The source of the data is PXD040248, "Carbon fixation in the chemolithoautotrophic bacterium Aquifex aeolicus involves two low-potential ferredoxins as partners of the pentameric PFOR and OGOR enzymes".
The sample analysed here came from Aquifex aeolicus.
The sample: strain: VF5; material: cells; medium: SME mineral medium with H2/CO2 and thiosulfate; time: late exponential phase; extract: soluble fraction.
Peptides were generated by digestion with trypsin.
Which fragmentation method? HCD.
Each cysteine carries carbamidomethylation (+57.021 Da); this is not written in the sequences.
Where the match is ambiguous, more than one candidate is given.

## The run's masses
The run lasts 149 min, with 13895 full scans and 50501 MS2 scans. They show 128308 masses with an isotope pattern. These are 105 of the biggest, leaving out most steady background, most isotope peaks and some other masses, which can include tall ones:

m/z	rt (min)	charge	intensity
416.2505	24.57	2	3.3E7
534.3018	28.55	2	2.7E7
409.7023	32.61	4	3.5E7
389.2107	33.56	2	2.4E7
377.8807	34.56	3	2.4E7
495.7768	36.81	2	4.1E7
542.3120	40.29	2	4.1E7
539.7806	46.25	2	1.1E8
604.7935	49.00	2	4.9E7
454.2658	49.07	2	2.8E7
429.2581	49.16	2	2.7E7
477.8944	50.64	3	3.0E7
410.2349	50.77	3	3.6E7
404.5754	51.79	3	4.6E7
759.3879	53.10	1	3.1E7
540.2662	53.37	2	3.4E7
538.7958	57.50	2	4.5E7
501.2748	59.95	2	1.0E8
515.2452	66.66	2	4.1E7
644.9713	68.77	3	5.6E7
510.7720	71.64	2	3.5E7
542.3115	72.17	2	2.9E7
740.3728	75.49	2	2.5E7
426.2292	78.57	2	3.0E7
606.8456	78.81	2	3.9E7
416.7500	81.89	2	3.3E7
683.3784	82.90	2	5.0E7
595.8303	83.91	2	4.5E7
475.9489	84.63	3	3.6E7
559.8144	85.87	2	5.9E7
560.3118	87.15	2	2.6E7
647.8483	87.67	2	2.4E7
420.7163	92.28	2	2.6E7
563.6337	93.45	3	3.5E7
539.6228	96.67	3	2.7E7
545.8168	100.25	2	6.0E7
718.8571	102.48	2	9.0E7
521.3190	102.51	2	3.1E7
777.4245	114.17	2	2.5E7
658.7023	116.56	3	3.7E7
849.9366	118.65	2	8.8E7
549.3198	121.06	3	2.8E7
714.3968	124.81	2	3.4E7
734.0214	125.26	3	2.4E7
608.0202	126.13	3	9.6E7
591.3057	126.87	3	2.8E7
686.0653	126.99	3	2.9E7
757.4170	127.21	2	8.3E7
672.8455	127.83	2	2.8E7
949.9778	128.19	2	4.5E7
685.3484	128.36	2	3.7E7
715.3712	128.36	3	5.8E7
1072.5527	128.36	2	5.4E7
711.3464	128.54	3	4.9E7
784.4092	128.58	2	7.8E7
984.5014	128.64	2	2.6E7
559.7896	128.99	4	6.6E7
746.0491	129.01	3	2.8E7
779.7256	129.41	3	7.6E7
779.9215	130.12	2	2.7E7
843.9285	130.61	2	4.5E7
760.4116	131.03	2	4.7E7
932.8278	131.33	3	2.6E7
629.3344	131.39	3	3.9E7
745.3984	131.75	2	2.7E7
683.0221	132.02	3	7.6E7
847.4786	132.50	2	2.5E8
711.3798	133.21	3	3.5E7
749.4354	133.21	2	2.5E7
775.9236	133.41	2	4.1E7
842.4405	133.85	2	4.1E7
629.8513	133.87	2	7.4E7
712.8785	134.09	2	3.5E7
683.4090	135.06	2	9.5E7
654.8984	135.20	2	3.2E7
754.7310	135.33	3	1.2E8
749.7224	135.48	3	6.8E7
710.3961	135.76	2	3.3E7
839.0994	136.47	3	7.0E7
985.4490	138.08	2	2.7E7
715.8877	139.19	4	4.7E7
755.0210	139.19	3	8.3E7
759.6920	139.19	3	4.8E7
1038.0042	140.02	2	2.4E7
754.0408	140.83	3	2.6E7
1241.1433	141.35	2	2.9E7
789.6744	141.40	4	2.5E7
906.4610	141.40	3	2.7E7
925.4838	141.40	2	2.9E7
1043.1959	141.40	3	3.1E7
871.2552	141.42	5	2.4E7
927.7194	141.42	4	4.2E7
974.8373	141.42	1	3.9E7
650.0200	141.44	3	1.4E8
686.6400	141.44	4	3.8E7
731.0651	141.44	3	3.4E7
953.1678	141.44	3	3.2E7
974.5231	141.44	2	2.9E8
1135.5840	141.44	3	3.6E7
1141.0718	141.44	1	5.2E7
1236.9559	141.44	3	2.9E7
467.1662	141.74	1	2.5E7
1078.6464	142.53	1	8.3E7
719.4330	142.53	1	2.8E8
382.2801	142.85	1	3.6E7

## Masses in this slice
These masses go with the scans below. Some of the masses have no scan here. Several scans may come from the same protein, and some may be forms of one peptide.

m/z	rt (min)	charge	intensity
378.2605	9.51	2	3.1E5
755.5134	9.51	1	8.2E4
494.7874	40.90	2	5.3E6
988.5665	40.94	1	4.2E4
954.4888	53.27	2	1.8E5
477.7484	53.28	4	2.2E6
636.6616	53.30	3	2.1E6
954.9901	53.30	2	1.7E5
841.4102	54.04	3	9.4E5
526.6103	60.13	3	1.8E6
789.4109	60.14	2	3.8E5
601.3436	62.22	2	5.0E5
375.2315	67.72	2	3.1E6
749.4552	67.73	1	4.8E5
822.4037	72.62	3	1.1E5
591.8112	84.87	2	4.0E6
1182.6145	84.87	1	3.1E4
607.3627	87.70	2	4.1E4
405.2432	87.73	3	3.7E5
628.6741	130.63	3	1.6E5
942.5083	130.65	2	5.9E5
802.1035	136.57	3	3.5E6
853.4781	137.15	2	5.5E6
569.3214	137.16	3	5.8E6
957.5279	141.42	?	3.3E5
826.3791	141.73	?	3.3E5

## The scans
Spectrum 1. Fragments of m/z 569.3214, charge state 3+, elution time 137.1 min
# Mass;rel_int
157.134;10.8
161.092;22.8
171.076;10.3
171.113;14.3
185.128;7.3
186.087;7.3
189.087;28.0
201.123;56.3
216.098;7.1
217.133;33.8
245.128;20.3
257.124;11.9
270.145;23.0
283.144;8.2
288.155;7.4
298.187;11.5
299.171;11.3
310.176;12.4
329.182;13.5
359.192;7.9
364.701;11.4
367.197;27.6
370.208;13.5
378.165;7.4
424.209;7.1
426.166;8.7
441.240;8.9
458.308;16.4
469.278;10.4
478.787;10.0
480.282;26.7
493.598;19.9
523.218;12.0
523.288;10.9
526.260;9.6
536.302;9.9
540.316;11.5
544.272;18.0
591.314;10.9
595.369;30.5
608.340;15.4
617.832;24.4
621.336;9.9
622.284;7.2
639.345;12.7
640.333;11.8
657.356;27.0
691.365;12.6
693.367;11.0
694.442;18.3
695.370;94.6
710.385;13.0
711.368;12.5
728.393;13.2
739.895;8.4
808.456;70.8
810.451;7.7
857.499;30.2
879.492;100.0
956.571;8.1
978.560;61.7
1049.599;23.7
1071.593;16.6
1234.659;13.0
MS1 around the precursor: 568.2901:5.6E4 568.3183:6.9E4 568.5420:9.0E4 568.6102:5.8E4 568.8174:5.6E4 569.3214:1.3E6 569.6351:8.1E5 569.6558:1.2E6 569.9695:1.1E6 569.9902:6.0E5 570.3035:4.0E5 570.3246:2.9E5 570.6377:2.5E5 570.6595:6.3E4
Peptide: STVAANLAVALSQLGYK
P(correct): 0.99
Protein: Iron-sulfur cluster carrier protein (mrp, O66946)
Fragment ions: y2 (310.176) | y3 (367.197) | y4 (480.282) | y5 (608.340) | y6 (695.370) | y7 (808.456) | y8 (879.492) | y9 (978.560) | y10 (1049.599) | b2 (189.087) | b3 (288.155) | b4 (359.192) | b6 (544.272) | b7 (657.356) | b8 (728.393) | y5-NH3 (591.314) | b2-H2O (171.076) | b3-H2O (270.145) | b6-H2O (526.260) | b7-H2O (639.345) | b7-NH3 (640.333) | b8-H2O (710.385) | b8-NH3 (711.368) | a2 (161.092) | internal-LA-CO (157.134) | internal-VA (171.113) | internal-LA (185.128) | internal-AN (186.087) | internal-TV (201.123) | internal-SQ (216.098) | internal-AAN (257.124) | internal-ANL (299.171) | internal-LSQ (329.182) | internal-AANL (370.208)
Likely interfering peptide: DIPFYDVYVHALVR/3 at m/z 569.64, with y4 (458.308) | y5 (595.369) | y7 (857.499) | y8 (956.571) | y9 (1071.593) | y10 (1234.659)

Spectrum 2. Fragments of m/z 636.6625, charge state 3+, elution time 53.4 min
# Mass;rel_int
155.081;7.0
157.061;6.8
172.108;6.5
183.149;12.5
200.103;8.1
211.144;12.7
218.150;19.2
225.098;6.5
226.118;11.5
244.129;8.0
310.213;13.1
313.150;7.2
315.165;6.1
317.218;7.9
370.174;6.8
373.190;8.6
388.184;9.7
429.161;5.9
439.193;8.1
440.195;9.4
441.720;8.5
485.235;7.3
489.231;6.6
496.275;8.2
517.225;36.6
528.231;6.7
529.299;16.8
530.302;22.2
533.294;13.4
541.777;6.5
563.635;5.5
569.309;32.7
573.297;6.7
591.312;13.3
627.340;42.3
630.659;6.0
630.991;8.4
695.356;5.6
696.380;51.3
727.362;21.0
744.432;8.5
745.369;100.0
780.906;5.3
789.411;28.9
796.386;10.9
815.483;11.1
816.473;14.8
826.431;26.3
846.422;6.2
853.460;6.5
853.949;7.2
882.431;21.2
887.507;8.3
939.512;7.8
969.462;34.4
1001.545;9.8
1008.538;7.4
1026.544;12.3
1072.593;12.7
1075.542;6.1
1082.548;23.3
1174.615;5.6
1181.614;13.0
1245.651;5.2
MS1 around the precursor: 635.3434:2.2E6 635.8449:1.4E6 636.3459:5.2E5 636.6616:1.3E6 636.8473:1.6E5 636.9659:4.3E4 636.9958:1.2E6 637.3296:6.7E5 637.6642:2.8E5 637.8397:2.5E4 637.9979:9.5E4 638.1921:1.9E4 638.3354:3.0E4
Peptide: SDKGEPIVISHPDSEVAK
P(correct): 0.99
Protein: Iron-sulfur cluster carrier protein (mrp, O66946)
Fragment ions: y2 (218.150) | y3 (317.218) | y5 (533.294) | y7 (745.369) | y7 2+ (373.190) | y8 (882.431) | y8 2+ (441.720) | y9 (969.462) | y9 2+ (485.235) | y10 (1082.548) | y10 2+ (541.777) | y11 (1181.614) | y11 2+ (591.312) | y13 2+ (696.380) | y15 2+ (789.411) | y16 2+ (853.460) | y16 3+ (569.309) | b4 (388.184) | b5 (517.225) | b7 (727.362) | b8 (826.431) | b9 (939.512) | b10 (1026.544) | b15 2+ (796.386) | b3-H2O (313.150) | b4-H2O (370.174) | b10-H2O (1008.538) | b11-H2O 2+ (573.297) | a5 (489.231) | precursor-H2O 3+ (630.659) | precursor-NH3 3+ (630.991) | internal-PI-CO (183.149) | internal-PI (211.144) | internal-SH (225.098) | internal-DK (244.129) | internal-PIV (310.213) | internal-KGE (315.165) | internal-PDSE (429.161) | internal-PDSEV (528.231)

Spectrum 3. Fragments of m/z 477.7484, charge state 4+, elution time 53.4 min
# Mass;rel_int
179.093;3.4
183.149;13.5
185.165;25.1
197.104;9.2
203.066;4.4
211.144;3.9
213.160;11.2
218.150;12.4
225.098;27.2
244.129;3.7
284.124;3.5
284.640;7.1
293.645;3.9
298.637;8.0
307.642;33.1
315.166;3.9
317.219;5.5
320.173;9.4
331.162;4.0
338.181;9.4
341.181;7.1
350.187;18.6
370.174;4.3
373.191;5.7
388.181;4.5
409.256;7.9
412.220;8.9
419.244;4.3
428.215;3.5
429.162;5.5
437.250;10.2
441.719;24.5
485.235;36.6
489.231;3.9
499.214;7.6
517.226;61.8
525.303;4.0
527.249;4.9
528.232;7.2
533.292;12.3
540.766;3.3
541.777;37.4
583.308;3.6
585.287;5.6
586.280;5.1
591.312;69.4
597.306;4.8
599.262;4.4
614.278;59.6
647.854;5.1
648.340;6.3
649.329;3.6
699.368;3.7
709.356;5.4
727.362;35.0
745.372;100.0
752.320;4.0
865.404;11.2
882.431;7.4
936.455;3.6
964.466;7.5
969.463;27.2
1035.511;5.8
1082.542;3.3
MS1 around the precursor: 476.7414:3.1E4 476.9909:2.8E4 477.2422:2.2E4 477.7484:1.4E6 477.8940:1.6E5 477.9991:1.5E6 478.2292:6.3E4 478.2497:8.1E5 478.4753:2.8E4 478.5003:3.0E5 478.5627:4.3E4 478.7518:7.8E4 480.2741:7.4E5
Same neutral mass as scan 2, in a different charge state and at about the same time. The peaks in common include scan 2's y7 2+, y8, y8 2+, y9, y9 2+, y10, y10 2+ and y11 2+.
Peptide: SDKGEPIVISHPDSEVAK
P(correct): 0.99
Protein: Iron-sulfur cluster carrier protein (mrp, O66946)
Fragment ions: y2 (218.150) | y3 (317.219) | y5 (533.292) | y7 (745.372) | y7 2+ (373.191) | y8 (882.431) | y8 2+ (441.719) | y9 (969.463) | y9 2+ (485.235) | y10 (1082.542) | y10 2+ (541.777) | y11 2+ (591.312) | y12 2+ (647.854) | b2 (203.066) | b3 (331.162) | b4 (388.181) | b5 (517.226) | b6 (614.278) | b6 2+ (307.642) | b7 (727.362) | y8-NH3 (865.404) | b4-H2O (370.174) | b5-H2O (499.214) | b6-H2O 2+ (298.637) | b7-H2O (709.356) | a5 (489.231) | a6 (586.280) | a7 (699.368) | internal-PI-CO (183.149) | internal-IV-CO (185.165) | internal-SH-CO (197.104) | internal-PI (211.144) | internal-IV (213.160) | internal-SH (225.098) | internal-DK (244.129) | internal-GEP (284.124) | internal-KGE (315.166) | internal-ISH-H2O (320.173) | internal-ISH (338.181) | internal-KGEP (412.220) | internal-PDSE (429.162) | internal-VISH (437.250) | internal-PDSEV (528.232)

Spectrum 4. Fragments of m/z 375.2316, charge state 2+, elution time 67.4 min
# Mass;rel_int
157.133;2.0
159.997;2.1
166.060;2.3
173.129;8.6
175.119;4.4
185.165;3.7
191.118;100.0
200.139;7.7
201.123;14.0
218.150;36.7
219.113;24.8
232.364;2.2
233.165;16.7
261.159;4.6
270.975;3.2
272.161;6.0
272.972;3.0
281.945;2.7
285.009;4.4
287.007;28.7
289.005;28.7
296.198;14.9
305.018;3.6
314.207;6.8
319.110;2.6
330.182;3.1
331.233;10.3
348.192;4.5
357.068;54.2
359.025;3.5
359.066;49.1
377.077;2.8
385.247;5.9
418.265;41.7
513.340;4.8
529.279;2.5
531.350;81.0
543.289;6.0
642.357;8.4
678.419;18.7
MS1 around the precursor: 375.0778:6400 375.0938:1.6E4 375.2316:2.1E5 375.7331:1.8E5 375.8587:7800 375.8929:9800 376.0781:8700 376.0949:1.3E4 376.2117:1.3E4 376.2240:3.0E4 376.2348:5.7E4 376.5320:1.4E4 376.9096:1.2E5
Peptide: AFLSIAK
P(correct): 0.99
Protein: Iron-sulfur cluster carrier protein (mrp, O66946) (or a close relative)
Fragment ions: y2 (218.150) | y3 (331.233) | y4 (418.265) | y5 (531.350) | y6 (678.419) | b2 (219.113) | y2-H2O (200.139) | y2-NH3 (201.123) | y3-NH3 (314.207) | y5-H2O (513.340) | a2 (191.118) | internal-FL-CO (233.165) | internal-FL (261.159) | internal-SIA (272.161) | internal-FLS-H2O (330.182) | internal-FLS (348.192) | internal-LSIA (385.247)

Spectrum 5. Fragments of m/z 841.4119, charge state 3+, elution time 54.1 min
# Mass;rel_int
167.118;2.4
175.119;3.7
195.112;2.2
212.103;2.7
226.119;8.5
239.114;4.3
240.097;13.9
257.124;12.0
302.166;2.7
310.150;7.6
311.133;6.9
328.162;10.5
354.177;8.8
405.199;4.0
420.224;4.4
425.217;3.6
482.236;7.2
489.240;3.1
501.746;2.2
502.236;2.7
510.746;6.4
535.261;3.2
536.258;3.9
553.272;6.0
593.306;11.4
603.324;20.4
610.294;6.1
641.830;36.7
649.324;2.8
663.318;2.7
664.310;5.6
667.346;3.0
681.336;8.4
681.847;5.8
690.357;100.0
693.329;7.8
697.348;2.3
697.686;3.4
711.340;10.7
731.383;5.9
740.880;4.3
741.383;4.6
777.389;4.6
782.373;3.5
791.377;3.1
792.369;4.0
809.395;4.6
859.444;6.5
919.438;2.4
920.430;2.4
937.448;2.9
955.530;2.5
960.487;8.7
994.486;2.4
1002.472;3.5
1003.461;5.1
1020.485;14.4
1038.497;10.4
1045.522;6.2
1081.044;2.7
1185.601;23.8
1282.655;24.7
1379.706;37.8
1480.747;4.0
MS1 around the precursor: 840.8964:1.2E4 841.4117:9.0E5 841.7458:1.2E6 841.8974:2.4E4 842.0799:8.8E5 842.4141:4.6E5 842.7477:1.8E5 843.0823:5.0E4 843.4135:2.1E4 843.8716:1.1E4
Peptide: no confident match

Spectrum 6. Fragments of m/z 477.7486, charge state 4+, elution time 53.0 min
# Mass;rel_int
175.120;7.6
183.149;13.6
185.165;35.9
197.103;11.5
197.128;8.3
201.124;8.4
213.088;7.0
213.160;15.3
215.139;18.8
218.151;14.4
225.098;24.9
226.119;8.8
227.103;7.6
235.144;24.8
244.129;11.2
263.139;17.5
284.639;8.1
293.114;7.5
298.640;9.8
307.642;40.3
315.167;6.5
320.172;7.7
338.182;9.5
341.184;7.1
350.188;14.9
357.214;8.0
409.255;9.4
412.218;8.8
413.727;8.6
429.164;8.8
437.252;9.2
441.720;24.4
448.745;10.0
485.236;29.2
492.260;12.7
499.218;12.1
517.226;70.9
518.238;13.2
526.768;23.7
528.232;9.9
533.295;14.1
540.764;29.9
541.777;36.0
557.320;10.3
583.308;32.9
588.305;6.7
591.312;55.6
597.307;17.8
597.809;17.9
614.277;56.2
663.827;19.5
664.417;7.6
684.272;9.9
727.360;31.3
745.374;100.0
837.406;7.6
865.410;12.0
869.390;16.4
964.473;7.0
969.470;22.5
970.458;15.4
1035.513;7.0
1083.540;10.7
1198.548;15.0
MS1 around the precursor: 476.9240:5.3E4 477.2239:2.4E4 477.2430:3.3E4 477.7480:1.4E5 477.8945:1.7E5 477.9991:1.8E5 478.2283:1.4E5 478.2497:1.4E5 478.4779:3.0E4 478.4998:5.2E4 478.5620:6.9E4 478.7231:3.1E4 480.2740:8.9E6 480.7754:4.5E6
The same neutral mass as scan 2, at another charge and at about the same time. Recurring here: scan 2's y2, y5, y7, y8 2+, y9, y9 2+, y10 2+ and y11 2+.
Peptide: SDKGEPIVISHPDSEVAK
P(correct): 0.99
Protein: Iron-sulfur cluster carrier protein (mrp, O66946)
Fragment ions: y2 (218.151) | y5 (533.295) | y7 (745.374) | y8 2+ (441.720) | y9 (969.470) | y9 2+ (485.236) | y10 2+ (541.777) | y11 2+ (591.312) | b5 (517.226) | b6 (614.277) | b6 2+ (307.642) | b7 (727.360) | y2-NH3 (201.124) | y8-NH3 (865.410) | b5-H2O (499.218) | b6-H2O 2+ (298.640) | b16-NH3 2+ (837.406) | internal-IV-CO (185.165) | internal-SH-CO (197.103) | internal-PD (213.088) | internal-IV (213.160) | internal-SH (225.098) | internal-EP (227.103) | internal-DK (244.129) | internal-KGE (315.167) | internal-ISH-H2O (320.172) | internal-ISH (338.182) | internal-KGEP (412.218) | internal-PDSE (429.164) | internal-VISH (437.252) | internal-PDSEV (528.232)

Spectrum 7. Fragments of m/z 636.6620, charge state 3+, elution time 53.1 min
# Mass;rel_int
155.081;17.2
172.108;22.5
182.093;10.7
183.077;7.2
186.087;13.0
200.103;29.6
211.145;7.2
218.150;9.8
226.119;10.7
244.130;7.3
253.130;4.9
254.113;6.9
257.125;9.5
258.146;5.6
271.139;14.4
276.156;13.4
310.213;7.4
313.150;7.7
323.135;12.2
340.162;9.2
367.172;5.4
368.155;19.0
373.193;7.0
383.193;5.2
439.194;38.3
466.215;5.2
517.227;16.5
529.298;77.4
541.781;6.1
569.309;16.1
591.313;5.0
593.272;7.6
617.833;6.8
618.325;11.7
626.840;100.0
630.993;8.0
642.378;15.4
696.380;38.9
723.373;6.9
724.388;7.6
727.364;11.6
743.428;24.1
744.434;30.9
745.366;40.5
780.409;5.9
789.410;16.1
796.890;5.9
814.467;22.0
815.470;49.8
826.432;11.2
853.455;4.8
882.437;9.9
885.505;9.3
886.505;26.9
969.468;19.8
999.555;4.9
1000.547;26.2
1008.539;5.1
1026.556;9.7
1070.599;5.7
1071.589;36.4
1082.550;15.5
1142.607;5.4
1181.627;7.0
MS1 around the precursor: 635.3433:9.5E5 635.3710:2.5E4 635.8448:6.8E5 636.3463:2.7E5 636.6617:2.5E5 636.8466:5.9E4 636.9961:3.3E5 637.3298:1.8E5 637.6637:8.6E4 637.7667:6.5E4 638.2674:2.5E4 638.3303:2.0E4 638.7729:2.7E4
Same neutral mass as scan 3, at another charge and at about the same time. The peaks in common include that scan's y2, y7, y7 2+, y8, y9, y10, y10 2+ and y11 2+.
Peptide: SDKGEPIVISHPDSEVAK
P(correct): 0.99
Protein: Iron-sulfur cluster carrier protein (mrp, O66946)
Fragment ions: y2 (218.150) | y7 (745.366) | y7 2+ (373.193) | y8 (882.437) | y9 (969.468) | y10 (1082.550) | y10 2+ (541.781) | y11 (1181.627) | y11 2+ (591.313) | y13 2+ (696.380) | y15 2+ (789.410) | y16 2+ (853.455) | y16 3+ (569.309) | b5 (517.227) | b7 (727.364) | b8 (826.432) | b10 (1026.556) | y5-H2O 2+ (258.146) | y15-H2O 2+ (780.409) | b3-H2O (313.150) | b10-H2O (1008.539) | precursor-NH3 3+ (630.993) | internal-PIV (310.213)
Likely interfering peptide: QAANAATLPGVEK/2 at m/z 635.34, with b2 (200.103) | b3 (271.139) | y2 (276.156) | y5 (529.298) | y7 (743.428) | y8 (814.467) | y9 (885.505) | y10 (999.555)

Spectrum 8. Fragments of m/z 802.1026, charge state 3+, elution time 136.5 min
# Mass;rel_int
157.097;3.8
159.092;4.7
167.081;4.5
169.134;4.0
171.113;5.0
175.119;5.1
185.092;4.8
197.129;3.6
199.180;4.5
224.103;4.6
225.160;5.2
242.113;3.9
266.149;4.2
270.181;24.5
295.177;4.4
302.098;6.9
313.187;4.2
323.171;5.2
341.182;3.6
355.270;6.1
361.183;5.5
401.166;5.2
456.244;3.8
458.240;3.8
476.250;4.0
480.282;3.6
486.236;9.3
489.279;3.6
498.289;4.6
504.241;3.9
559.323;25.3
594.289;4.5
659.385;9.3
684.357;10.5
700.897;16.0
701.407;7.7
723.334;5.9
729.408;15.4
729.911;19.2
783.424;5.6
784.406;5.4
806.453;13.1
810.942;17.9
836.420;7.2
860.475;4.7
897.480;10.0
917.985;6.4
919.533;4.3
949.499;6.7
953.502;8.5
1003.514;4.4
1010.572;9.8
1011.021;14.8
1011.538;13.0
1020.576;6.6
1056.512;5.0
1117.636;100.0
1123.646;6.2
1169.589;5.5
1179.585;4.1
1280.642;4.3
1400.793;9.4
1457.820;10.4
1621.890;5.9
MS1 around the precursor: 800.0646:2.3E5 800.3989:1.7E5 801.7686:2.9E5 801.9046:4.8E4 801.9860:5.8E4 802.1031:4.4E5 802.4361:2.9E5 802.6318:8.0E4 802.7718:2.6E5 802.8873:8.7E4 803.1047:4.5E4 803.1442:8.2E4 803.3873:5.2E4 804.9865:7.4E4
Peptide: VGLLDADVYGPSVPTLFGLKGER picked at isotope +1
P(correct): 0.99
Protein: Iron-sulfur cluster carrier protein (mrp, O66946)
Fragment ions: y1 (175.119) | y3 (361.183) | y4 (489.279) | y6 (659.385) | y7 (806.453) | y8 (919.533) | y9 (1020.576) | y10 (1117.636) | y10 2+ (559.323) | y13 (1400.793) | y13 2+ (700.897) | y14 (1457.820) | y14 2+ (729.408) | y15 2+ (810.942) | y16 2+ (860.475) | y17 2+ (917.985) | y18 2+ (953.502) | y19 2+ (1011.021) | b2 (157.097) | b3 (270.181) | b5 (498.289) | b7 (684.357) | b8 (783.424) | b10 (1003.514) | b5-H2O (480.282) | b12-H2O (1169.589) | internal-PS-H2O (167.081) | internal-VP-CO (169.134) | internal-GL (171.113) | internal-PS (185.092) | internal-VP (197.129) | internal-GPS-H2O (224.103) | internal-GPS (242.113) | internal-DAD (302.098) | internal-GPSV (341.182) | internal-DADV (401.166) | y14 2+ M+1 (729.911)

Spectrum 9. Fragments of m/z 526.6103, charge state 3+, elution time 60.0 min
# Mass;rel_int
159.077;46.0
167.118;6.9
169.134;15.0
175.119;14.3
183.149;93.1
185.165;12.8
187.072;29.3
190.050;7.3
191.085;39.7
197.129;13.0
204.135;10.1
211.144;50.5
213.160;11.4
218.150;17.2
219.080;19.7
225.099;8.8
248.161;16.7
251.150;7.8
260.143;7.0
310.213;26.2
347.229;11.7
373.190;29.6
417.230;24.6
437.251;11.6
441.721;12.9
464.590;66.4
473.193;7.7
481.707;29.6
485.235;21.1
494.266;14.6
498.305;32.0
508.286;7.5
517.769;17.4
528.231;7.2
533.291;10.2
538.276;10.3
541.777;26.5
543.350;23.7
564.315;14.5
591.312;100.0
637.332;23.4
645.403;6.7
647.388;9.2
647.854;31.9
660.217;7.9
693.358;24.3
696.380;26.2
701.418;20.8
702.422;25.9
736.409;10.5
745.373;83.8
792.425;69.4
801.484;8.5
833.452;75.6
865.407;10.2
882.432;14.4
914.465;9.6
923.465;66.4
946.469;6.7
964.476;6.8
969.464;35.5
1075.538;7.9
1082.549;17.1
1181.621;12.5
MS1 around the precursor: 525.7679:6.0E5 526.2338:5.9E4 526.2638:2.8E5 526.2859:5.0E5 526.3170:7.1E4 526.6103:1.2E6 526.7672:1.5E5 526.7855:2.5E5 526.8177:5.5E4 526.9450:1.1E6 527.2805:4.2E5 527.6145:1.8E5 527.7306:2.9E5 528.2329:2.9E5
Relative to scan 7, this peptide measures about 330.16 Da lighter. The peaks in common include scan 7's y7, y7 2+, y8, y9, y10, y10 2+, y11 and y11 2+. Moved by the same mass: scan 7's b5 to 187.072 (b2 here).
Peptide: GEPIVISHPDSEVAK
P(correct): 0.99
Protein: Iron-sulfur cluster carrier protein (mrp, O66946)
Fragment ions: y2 (218.150) | y5 (533.291) | y7 (745.373) | y7 2+ (373.190) | y8 (882.432) | y8 2+ (441.721) | y9 (969.464) | y9 2+ (485.235) | y10 (1082.549) | y10 2+ (541.777) | y11 (1181.621) | y11 2+ (591.312) | y12 2+ (647.854) | y13 3+ (464.590) | b2 (187.072) | b8 (833.452) | b8 2+ (417.230) | y8-NH3 (865.407) | a2 (159.077) | internal-PI-CO (183.149) | internal-IV-CO (185.165) | internal-PI (211.144) | internal-IV (213.160) | internal-SH (225.099) | internal-PIV (310.213) | internal-VISH (437.251) | internal-PDSEV (528.231) | internal-PIVISH (647.388)

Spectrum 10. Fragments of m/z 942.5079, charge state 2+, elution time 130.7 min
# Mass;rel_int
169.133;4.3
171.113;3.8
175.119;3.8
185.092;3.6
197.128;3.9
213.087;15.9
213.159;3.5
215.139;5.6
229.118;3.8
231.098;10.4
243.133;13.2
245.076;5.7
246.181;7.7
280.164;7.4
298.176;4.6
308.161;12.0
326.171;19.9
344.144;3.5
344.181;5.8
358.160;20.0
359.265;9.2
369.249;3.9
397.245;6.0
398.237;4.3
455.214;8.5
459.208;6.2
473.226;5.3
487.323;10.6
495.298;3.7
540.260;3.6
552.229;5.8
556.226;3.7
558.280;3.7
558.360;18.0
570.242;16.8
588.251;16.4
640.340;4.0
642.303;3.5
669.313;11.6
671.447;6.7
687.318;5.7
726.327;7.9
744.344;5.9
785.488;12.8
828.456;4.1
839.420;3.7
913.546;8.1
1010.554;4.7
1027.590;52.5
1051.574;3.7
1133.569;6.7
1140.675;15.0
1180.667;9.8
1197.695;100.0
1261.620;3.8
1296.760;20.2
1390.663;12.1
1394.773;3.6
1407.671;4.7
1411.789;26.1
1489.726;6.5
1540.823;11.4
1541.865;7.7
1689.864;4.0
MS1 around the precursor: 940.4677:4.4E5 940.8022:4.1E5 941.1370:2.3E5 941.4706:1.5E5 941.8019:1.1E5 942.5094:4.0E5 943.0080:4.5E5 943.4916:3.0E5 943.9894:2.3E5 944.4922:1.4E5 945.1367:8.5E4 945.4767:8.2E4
Peptide: ETLEDVGINQNLAQLVK
P(correct): 0.99
Protein: Iron-sulfur cluster carrier protein (mrp, O66946)
Fragment ions: y2 (246.181) | y3 (359.265) | y4 (487.323) | y5 (558.360) | y6 (671.447) | y7 (785.488) | y8 (913.546) | y9 (1027.590) | y10 (1140.675) | y11 (1197.695) | y12 (1296.760) | y13 (1411.789) | y14 (1540.823) | b2 (231.098) | b3 (344.181) | b4 (473.226) | b5 (588.251) | b6 (687.318) | b7 (744.344) | y9-NH3 (1010.554) | y11-NH3 (1180.667) | y13-NH3 (1394.773) | b2-H2O (213.087) | b3-H2O (326.171) | b4-H2O (455.214) | b5-H2O (570.242) | b6-H2O (669.313) | b7-H2O (726.327) | b8-H2O (839.420) | internal-GI (171.113) | internal-LV (213.159) | internal-TL (215.139) | internal-LE (243.133) | internal-ED (245.076) | internal-EDV (344.144) | internal-LED (358.160) | internal-TLED (459.208)
Likely interfering peptide: VPSLVEQTLNTAEEVEK/2 at m/z 943.49, with b2 (197.128) | b4 (397.245) | y10 (1133.569) | y11 (1261.620) | y12 (1390.663) | y15 (1689.864)

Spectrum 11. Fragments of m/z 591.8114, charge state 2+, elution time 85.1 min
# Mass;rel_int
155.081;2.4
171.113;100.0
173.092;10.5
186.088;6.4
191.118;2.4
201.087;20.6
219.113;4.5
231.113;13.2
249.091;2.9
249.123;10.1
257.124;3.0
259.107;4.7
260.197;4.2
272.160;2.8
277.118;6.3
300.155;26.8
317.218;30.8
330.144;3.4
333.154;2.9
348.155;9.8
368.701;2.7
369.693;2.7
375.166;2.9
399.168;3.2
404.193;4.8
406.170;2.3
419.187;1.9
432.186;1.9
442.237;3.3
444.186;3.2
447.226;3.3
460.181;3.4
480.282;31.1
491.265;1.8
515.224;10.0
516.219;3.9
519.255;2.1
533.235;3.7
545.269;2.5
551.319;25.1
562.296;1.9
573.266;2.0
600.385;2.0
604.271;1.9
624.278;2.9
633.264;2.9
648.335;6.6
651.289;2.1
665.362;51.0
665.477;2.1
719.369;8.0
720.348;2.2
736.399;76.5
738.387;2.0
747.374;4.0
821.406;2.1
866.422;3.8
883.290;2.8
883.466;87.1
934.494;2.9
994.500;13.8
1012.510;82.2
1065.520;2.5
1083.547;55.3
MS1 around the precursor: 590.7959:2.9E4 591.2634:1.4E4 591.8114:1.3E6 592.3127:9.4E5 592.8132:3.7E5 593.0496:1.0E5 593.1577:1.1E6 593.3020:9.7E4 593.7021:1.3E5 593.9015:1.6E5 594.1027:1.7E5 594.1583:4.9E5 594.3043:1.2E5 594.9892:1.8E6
Peptide: VAEFANAYGLK
P(correct): 0.99
Protein: Iron-sulfur cluster carrier protein (mrp, O66946)
Fragment ions: y2 (260.197) | y3 (317.218) | y4 (480.282) | y5 (551.319) | y6 (665.362) | y7 (736.399) | y7 2+ (368.701) | y8 (883.466) | y8 2+ (442.237) | y9 (1012.510) | y10 (1083.547) | b2 (171.113) | b3 (300.155) | b4 (447.226) | y6-NH3 (648.335) | y7-NH3 (719.369) | y9-H2O (994.500) | a3 (272.160) | internal-AE-CO (173.092) | internal-AN (186.088) | internal-FA-CO (191.118) | internal-AE (201.087) | internal-FA (219.113) | internal-EF-CO (249.123) | internal-ANA (257.124) | internal-EF-H2O (259.107) | internal-EF (277.118) | internal-AEF-H2O (330.144) | internal-FAN (333.154) | internal-AEF (348.155) | internal-FANA (404.193) | internal-NAYG (406.170)

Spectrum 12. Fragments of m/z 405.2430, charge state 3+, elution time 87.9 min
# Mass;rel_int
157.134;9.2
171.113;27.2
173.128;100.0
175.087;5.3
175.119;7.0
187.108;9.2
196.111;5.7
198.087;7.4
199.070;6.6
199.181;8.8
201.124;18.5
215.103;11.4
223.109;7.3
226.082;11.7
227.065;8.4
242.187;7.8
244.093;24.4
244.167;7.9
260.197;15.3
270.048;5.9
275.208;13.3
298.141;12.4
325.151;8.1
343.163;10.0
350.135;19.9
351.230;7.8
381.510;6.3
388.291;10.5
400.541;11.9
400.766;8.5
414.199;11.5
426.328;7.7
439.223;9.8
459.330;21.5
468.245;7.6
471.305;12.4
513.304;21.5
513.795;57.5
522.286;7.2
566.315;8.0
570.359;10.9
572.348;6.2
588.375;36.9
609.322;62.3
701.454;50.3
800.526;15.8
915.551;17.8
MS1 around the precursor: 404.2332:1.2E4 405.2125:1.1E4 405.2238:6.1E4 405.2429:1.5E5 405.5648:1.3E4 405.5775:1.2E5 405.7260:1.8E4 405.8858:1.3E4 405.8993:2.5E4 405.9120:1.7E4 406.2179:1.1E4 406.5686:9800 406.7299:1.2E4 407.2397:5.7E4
Peptide: AVQDVIEALKK
P(correct): 0.99
Protein: Iron-sulfur cluster carrier protein (mrp, O66946)
Fragment ions: y2 (275.208) | y3 (388.291) | y4 (459.330) | y5 (588.375) | y6 (701.454) | y6 2+ (351.230) | y7 (800.526) | y7 2+ (400.766) | y8 (915.551) | b2 (171.113) | b4 (414.199) | y5-H2O (570.359) | y9-H2O 2+ (513.304) | y9-NH3 2+ (513.795) | b6-NH3 (609.322) | internal-DV-CO (187.108) | internal-DV (215.103) | internal-LK (242.187) | internal-QD (244.093) | internal-VQD (343.163)

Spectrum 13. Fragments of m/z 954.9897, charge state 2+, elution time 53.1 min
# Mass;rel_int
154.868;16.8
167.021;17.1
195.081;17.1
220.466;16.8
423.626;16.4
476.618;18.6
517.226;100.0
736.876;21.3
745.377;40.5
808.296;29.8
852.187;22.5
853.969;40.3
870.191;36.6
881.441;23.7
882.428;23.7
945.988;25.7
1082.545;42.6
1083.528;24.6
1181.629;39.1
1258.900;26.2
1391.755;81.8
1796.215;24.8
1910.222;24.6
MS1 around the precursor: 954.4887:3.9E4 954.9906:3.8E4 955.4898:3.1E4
Peptide: SDKGEPIVISHPDSEVAK picked at isotope +1
P(correct): 0.90
Protein: Iron-sulfur cluster carrier protein (mrp, O66946)
Fragment ions: y7 (745.377) | y8 (882.428) | y10 (1082.545) | y11 (1181.629) | y13 (1391.755) | b5 (517.226) | b17 2+ (881.441) | precursor-NH3 2+ (945.988)

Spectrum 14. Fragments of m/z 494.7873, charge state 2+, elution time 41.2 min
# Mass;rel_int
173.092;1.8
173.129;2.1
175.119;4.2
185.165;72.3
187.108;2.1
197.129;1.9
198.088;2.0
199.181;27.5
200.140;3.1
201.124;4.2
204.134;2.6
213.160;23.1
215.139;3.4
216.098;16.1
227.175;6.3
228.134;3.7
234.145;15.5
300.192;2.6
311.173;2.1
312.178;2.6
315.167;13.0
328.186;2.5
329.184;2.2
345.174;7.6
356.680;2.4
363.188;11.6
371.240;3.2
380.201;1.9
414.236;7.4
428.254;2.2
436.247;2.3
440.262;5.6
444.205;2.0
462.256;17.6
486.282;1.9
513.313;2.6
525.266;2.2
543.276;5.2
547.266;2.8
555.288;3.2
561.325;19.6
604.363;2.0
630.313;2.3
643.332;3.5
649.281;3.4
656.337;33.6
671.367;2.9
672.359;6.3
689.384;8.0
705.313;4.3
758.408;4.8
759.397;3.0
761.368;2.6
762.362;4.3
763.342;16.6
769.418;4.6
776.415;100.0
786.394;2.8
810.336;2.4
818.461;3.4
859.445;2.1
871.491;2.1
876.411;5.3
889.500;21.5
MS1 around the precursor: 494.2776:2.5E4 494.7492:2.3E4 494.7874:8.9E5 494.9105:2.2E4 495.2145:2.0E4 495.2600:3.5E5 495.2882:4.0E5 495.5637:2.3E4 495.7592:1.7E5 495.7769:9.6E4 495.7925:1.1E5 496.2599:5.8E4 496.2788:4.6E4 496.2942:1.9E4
Peptide: VLSQVVESK
P(correct): 0.99
Protein: Iron-sulfur cluster carrier protein (mrp, O66946)
Fragment ions: y2 (234.145) | y3 (363.188) | y4 (462.256) | y5 (561.325) | y6 (689.384) | y7 (776.415) | y8 (889.500) | b2 (213.160) | b3 (300.192) | b4 (428.254) | y3-H2O (345.174) | y6-H2O (671.367) | y6-NH3 (672.359) | y7-H2O (758.408) | y7-NH3 2+ (380.201) | y8-H2O (871.491) | y8-H2O 2+ (436.247) | a2 (185.165) | internal-LS-CO (173.129) | internal-SQ-H2O (198.088) | internal-QV-CO (200.140) | internal-LS (201.124) | internal-SQ (216.098) | internal-QV (228.134) | internal-LSQ-H2O (311.173) | internal-SQV (315.167) | internal-VVE (328.186) | internal-LSQ (329.184) | internal-SQVV (414.236)

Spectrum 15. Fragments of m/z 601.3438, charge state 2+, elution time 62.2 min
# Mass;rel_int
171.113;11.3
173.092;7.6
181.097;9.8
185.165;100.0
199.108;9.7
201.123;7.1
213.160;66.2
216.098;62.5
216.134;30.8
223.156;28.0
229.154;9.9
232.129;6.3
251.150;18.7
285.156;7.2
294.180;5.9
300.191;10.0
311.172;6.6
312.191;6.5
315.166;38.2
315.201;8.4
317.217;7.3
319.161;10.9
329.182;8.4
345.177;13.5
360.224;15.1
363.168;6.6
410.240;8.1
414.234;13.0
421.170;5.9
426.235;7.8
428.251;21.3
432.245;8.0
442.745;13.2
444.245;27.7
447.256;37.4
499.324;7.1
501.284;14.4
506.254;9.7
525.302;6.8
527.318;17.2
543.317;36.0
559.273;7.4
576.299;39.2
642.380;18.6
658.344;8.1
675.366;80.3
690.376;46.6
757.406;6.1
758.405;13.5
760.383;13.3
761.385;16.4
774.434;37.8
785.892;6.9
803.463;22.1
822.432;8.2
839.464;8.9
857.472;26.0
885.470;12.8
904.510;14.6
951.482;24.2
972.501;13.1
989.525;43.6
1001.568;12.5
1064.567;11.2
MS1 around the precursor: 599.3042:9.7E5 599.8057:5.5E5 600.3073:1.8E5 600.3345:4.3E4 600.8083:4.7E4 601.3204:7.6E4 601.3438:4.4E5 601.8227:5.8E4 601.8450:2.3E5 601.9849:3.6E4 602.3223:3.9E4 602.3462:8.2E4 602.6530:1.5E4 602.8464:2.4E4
Relative to scan 14, the neutral mass is about 213.11 Da heavier. The peaks in common include scan 14's b2, b3 and b4. Shifted by that mass: scan 14's y2 to 447.256 (y4 here), y3 to 576.299 (y5 here), y4 to 675.366 (y6 here), y5 to 774.434 (y7 here), y7 to 989.525 (y9 here).
Peptide: VLSQVVESKVN
P(correct): 0.99
Protein: Iron-sulfur cluster carrier protein (mrp, O66946)
Fragment ions: y2 (232.129) | y3 (360.224) | y4 (447.256) | y5 (576.299) | y6 (675.366) | y7 (774.434) | y9 (989.525) | b2 (213.160) | b3 (300.191) | b4 (428.251) | b5 (527.318) | y5-NH3 (559.273) | y6-NH3 (658.344) | y6-H2O 2+ (329.182) | y7-NH3 (757.406) | y8-NH3 (885.470) | y8-H2O 2+ (442.745) | y9-NH3 (972.501) | b4-H2O (410.240) | a2 (185.165) | a5 (499.324) | internal-LS (201.123) | internal-SQ (216.098) | internal-SK (216.134) | internal-SQV (315.166) | internal-SKV (315.201) | internal-ESK (345.177) | internal-SQVV (414.234) | internal-VESK (444.245)
Likely interfering peptide: EAPTIIATTER/2 at m/z 601.32, with y4 (506.254) | y6 (690.376) | y7 (803.463) | y8 (904.510) | y9 (1001.568)

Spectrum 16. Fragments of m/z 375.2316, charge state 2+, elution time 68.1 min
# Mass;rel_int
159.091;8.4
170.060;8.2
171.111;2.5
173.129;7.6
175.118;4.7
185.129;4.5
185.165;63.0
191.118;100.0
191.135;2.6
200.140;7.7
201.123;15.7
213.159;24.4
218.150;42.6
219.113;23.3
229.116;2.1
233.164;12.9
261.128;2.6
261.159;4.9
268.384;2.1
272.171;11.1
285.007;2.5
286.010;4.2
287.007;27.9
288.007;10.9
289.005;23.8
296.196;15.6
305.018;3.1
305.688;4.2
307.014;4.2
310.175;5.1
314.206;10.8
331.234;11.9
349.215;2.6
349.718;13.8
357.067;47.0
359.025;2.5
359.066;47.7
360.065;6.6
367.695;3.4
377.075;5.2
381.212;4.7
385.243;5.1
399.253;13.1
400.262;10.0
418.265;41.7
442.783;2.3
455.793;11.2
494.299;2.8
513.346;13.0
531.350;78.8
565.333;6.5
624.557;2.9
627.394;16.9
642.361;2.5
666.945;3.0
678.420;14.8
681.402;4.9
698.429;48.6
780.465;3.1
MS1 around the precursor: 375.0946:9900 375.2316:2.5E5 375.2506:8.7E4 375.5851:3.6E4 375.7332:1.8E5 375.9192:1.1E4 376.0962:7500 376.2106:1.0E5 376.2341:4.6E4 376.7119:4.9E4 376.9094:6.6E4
Same precursor as scan 4. The peaks in common include scan 4's b2, y2, y3, y4, y5 and y6.
Peptide: AFLSIAK
P(correct): 0.99
Protein: Iron-sulfur cluster carrier protein (mrp, O66946) (or a close relative)
Fragment ions: y2 (218.150) | y3 (331.234) | y4 (418.265) | y5 (531.350) | y6 (678.420) | b2 (219.113) | y2-H2O (200.140) | y2-NH3 (201.123) | y3-NH3 (314.206) | a2 (191.118) | internal-IA (185.129) | internal-FL-CO (233.164) | internal-FL (261.159) | internal-LSIA (385.243)

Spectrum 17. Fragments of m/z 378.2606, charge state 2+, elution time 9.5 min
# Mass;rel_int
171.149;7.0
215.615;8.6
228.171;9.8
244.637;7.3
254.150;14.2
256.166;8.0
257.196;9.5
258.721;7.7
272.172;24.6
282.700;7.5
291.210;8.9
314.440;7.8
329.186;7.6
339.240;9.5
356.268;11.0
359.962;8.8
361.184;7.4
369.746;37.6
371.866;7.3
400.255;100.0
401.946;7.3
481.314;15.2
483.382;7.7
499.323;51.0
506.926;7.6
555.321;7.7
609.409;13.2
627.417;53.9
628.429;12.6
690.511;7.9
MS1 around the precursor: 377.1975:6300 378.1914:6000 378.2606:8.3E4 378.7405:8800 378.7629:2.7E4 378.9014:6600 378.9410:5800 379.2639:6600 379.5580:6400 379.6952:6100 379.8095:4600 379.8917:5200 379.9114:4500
Peptide: KKVPGVK
P(correct): 0.98
Protein: Iron-sulfur cluster carrier protein (mrp, O66946)
Fragment ions: y4 (400.255) | y5 (499.323) | y6 (627.417) | b2 (257.196) | b3 (356.268) | b6 (609.409) | y2-H2O (228.171) | b3-NH3 (339.240) | precursor-NH3 2+ (369.746) | internal-VPG (254.150)

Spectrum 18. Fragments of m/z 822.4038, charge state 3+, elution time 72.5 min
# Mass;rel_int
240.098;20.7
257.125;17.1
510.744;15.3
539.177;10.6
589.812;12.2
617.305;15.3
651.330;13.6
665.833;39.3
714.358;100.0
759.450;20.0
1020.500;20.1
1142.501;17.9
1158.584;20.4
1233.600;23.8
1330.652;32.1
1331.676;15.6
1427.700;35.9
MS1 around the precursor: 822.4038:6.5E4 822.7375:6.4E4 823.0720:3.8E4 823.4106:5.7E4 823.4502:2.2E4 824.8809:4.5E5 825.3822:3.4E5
Peptide: QQAPQQQQTPPPQTQQPMFTR
P(correct): 0.90
Protein: Iron-sulfur cluster carrier protein (mrp, O66946)
Fragment ions: y5 (651.330) | y10 (1233.600) | y10 2+ (617.305) | y11 (1330.652) | y11 2+ (665.833) | y12 (1427.700) | y12 2+ (714.358) | b2 (257.125) | b2-NH3 (240.098) | b9-H2O (1020.500)

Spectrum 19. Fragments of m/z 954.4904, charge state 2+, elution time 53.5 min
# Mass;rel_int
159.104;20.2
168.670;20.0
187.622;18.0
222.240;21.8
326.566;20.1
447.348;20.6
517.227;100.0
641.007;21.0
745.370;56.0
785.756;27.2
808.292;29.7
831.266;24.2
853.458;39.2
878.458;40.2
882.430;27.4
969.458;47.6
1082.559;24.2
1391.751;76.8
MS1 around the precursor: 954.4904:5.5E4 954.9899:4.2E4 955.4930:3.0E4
The same neutral mass as scan 2, in a different charge state and at about the same time. Shared peaks include that scan's b5, y7, y8, y9, y10 and y16 2+.
Peptide: SDKGEPIVISHPDSEVAK
P(correct): 0.90
Protein: Iron-sulfur cluster carrier protein (mrp, O66946)
Fragment ions: y7 (745.370) | y8 (882.430) | y9 (969.458) | y10 (1082.559) | y13 (1391.751) | y16 2+ (853.458) | b5 (517.227)

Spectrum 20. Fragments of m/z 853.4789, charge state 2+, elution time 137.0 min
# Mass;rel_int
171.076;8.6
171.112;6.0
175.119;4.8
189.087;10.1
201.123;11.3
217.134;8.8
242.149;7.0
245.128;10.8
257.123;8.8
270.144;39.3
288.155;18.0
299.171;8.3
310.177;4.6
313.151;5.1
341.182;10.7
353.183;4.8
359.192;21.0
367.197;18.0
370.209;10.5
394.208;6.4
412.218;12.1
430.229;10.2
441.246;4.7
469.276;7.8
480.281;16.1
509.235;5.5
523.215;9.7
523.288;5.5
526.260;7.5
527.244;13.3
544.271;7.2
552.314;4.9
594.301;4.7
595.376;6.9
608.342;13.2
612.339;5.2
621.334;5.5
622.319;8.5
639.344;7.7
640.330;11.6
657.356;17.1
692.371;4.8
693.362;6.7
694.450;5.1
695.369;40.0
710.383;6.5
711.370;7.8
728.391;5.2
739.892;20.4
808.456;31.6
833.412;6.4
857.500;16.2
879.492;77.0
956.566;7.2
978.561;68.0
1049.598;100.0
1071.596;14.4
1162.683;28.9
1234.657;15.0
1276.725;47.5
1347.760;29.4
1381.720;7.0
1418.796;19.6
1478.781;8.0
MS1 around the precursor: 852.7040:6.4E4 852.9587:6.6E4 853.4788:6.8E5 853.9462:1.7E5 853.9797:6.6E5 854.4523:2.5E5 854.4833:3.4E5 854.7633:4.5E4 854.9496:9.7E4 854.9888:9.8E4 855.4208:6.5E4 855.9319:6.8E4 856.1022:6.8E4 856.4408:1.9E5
The same neutral mass as scan 1, at another charge and at about the same time. Shared peaks include that scan's y3, y4, y5, y6, y7, y8, y9 and y10.
Peptide: STVAANLAVALSQLGYK
P(correct): 0.99
Protein: Iron-sulfur cluster carrier protein (mrp, O66946)
Fragment ions: y2 (310.177) | y3 (367.197) | y4 (480.281) | y5 (608.342) | y6 (695.369) | y7 (808.456) | y8 (879.492) | y9 (978.561) | y10 (1049.598) | y11 (1162.683) | y12 (1276.725) | y13 (1347.760) | y14 (1418.796) | b2 (189.087) | b3 (288.155) | b4 (359.192) | b5 (430.229) | b6 (544.271) | b7 (657.356) | b8 (728.391) | b2-H2O (171.076) | b3-H2O (270.144) | b4-H2O (341.182) | b5-H2O (412.218) | b6-H2O (526.260) | b6-NH3 (527.244) | b7-H2O (639.344) | b7-NH3 (640.330) | b8-H2O (710.383) | b8-NH3 (711.370) | internal-VA (171.112) | internal-TV (201.123) | internal-QL (242.149) | internal-AAN (257.123) | internal-ANL (299.171) | internal-AANL (370.209)
Likely interfering peptide: DIPFYDVYVHALVR/2 at m/z 853.95, with y1 (175.119) | y7 (857.500) | y8 (956.566) | y9 (1071.596) | y10 (1234.657) | y11 (1381.720) | y12 (1478.781)

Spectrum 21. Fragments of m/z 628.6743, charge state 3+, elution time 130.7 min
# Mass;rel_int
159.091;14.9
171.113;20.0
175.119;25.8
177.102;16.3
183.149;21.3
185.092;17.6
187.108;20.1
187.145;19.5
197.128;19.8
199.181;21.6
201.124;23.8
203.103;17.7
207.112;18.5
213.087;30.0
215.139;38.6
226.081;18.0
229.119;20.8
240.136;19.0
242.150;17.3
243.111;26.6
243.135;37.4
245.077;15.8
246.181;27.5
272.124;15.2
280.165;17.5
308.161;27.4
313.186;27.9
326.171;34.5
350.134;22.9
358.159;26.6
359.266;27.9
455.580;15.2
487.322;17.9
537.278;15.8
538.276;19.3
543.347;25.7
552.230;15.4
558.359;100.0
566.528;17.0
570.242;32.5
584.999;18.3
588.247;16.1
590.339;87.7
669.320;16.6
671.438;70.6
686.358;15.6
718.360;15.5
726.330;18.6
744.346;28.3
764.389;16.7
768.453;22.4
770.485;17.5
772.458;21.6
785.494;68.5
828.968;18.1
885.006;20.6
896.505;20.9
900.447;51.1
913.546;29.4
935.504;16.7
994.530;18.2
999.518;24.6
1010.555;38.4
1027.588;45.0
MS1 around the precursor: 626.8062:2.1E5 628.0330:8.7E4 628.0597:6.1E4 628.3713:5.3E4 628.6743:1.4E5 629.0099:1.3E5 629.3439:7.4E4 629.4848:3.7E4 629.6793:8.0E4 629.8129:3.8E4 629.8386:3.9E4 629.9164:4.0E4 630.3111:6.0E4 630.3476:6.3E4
The same neutral mass as scan 10, in a different charge state and at about the same time. Shared peaks include that scan's y2, y3, y4, y5, y6, y7, y8 and y9.
Peptide: ETLEDVGINQNLAQLVK
P(correct): 0.99
Protein: Iron-sulfur cluster carrier protein (mrp, O66946)
Fragment ions: y2 (246.181) | y3 (359.266) | y4 (487.322) | y5 (558.359) | y6 (671.438) | y7 (785.494) | y8 (913.546) | y9 (1027.588) | b5 (588.247) | b7 (744.346) | y7-NH3 (768.453) | y8-NH3 (896.505) | y9-NH3 (1010.555) | b2-H2O (213.087) | b3-H2O (326.171) | b5-H2O (570.242) | b7-H2O (726.330) | a2 (203.103) | internal-DVG (272.124) | internal-LAQ (313.186) | internal-LED (358.159)

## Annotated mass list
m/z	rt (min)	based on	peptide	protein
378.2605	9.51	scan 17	KKVPGVK	mrp
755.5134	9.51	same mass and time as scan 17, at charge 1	KKVPGVK	mrp
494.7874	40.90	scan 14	VLSQVVESK	mrp
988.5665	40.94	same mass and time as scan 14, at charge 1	VLSQVVESK	mrp
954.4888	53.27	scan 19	SDKGEPIVISHPDSEVAK	mrp
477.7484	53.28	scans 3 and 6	SDKGEPIVISHPDSEVAK	mrp
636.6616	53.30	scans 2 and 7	SDKGEPIVISHPDSEVAK	mrp
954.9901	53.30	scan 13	SDKGEPIVISHPDSEVAK picked at isotope +1	mrp
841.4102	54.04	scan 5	not assigned	-
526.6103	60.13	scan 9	GEPIVISHPDSEVAK	mrp
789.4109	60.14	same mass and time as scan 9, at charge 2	GEPIVISHPDSEVAK	mrp
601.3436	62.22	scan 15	VLSQVVESKVN	mrp
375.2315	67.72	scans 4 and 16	AFLSIAK	mrp (or a close relative)
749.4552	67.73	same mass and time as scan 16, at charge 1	AFLSIAK	mrp (or a close relative)
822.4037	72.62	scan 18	QQAPQQQQTPPPQTQQPMFTR	mrp
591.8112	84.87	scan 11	VAEFANAYGLK	mrp
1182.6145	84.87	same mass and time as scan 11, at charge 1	VAEFANAYGLK	mrp
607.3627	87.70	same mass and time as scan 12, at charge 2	AVQDVIEALKK	mrp
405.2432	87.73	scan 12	AVQDVIEALKK	mrp
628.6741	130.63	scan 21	ETLEDVGINQNLAQLVK	mrp
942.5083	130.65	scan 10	ETLEDVGINQNLAQLVK	mrp
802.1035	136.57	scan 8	VGLLDADVYGPSVPTLFGLKGER picked at isotope +1	mrp
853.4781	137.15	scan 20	STVAANLAVALSQLGYK	mrp
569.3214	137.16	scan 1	STVAANLAVALSQLGYK	mrp
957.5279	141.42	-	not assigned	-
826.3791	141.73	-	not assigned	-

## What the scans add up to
- Scans 1, 2, 3, 4, 6, 7, 8, 9, 10, 11, 12, 13, 14, 15, 16, 17, 18, 19, 20 and 21: 12 peptides of Iron-sulfur cluster carrier protein (mrp, O66946). These scans cover residues 2-29, 85-112, 127-166, 304-314 and 329-364 of its 364 residues. 1 of the peptides could also come from a close relative.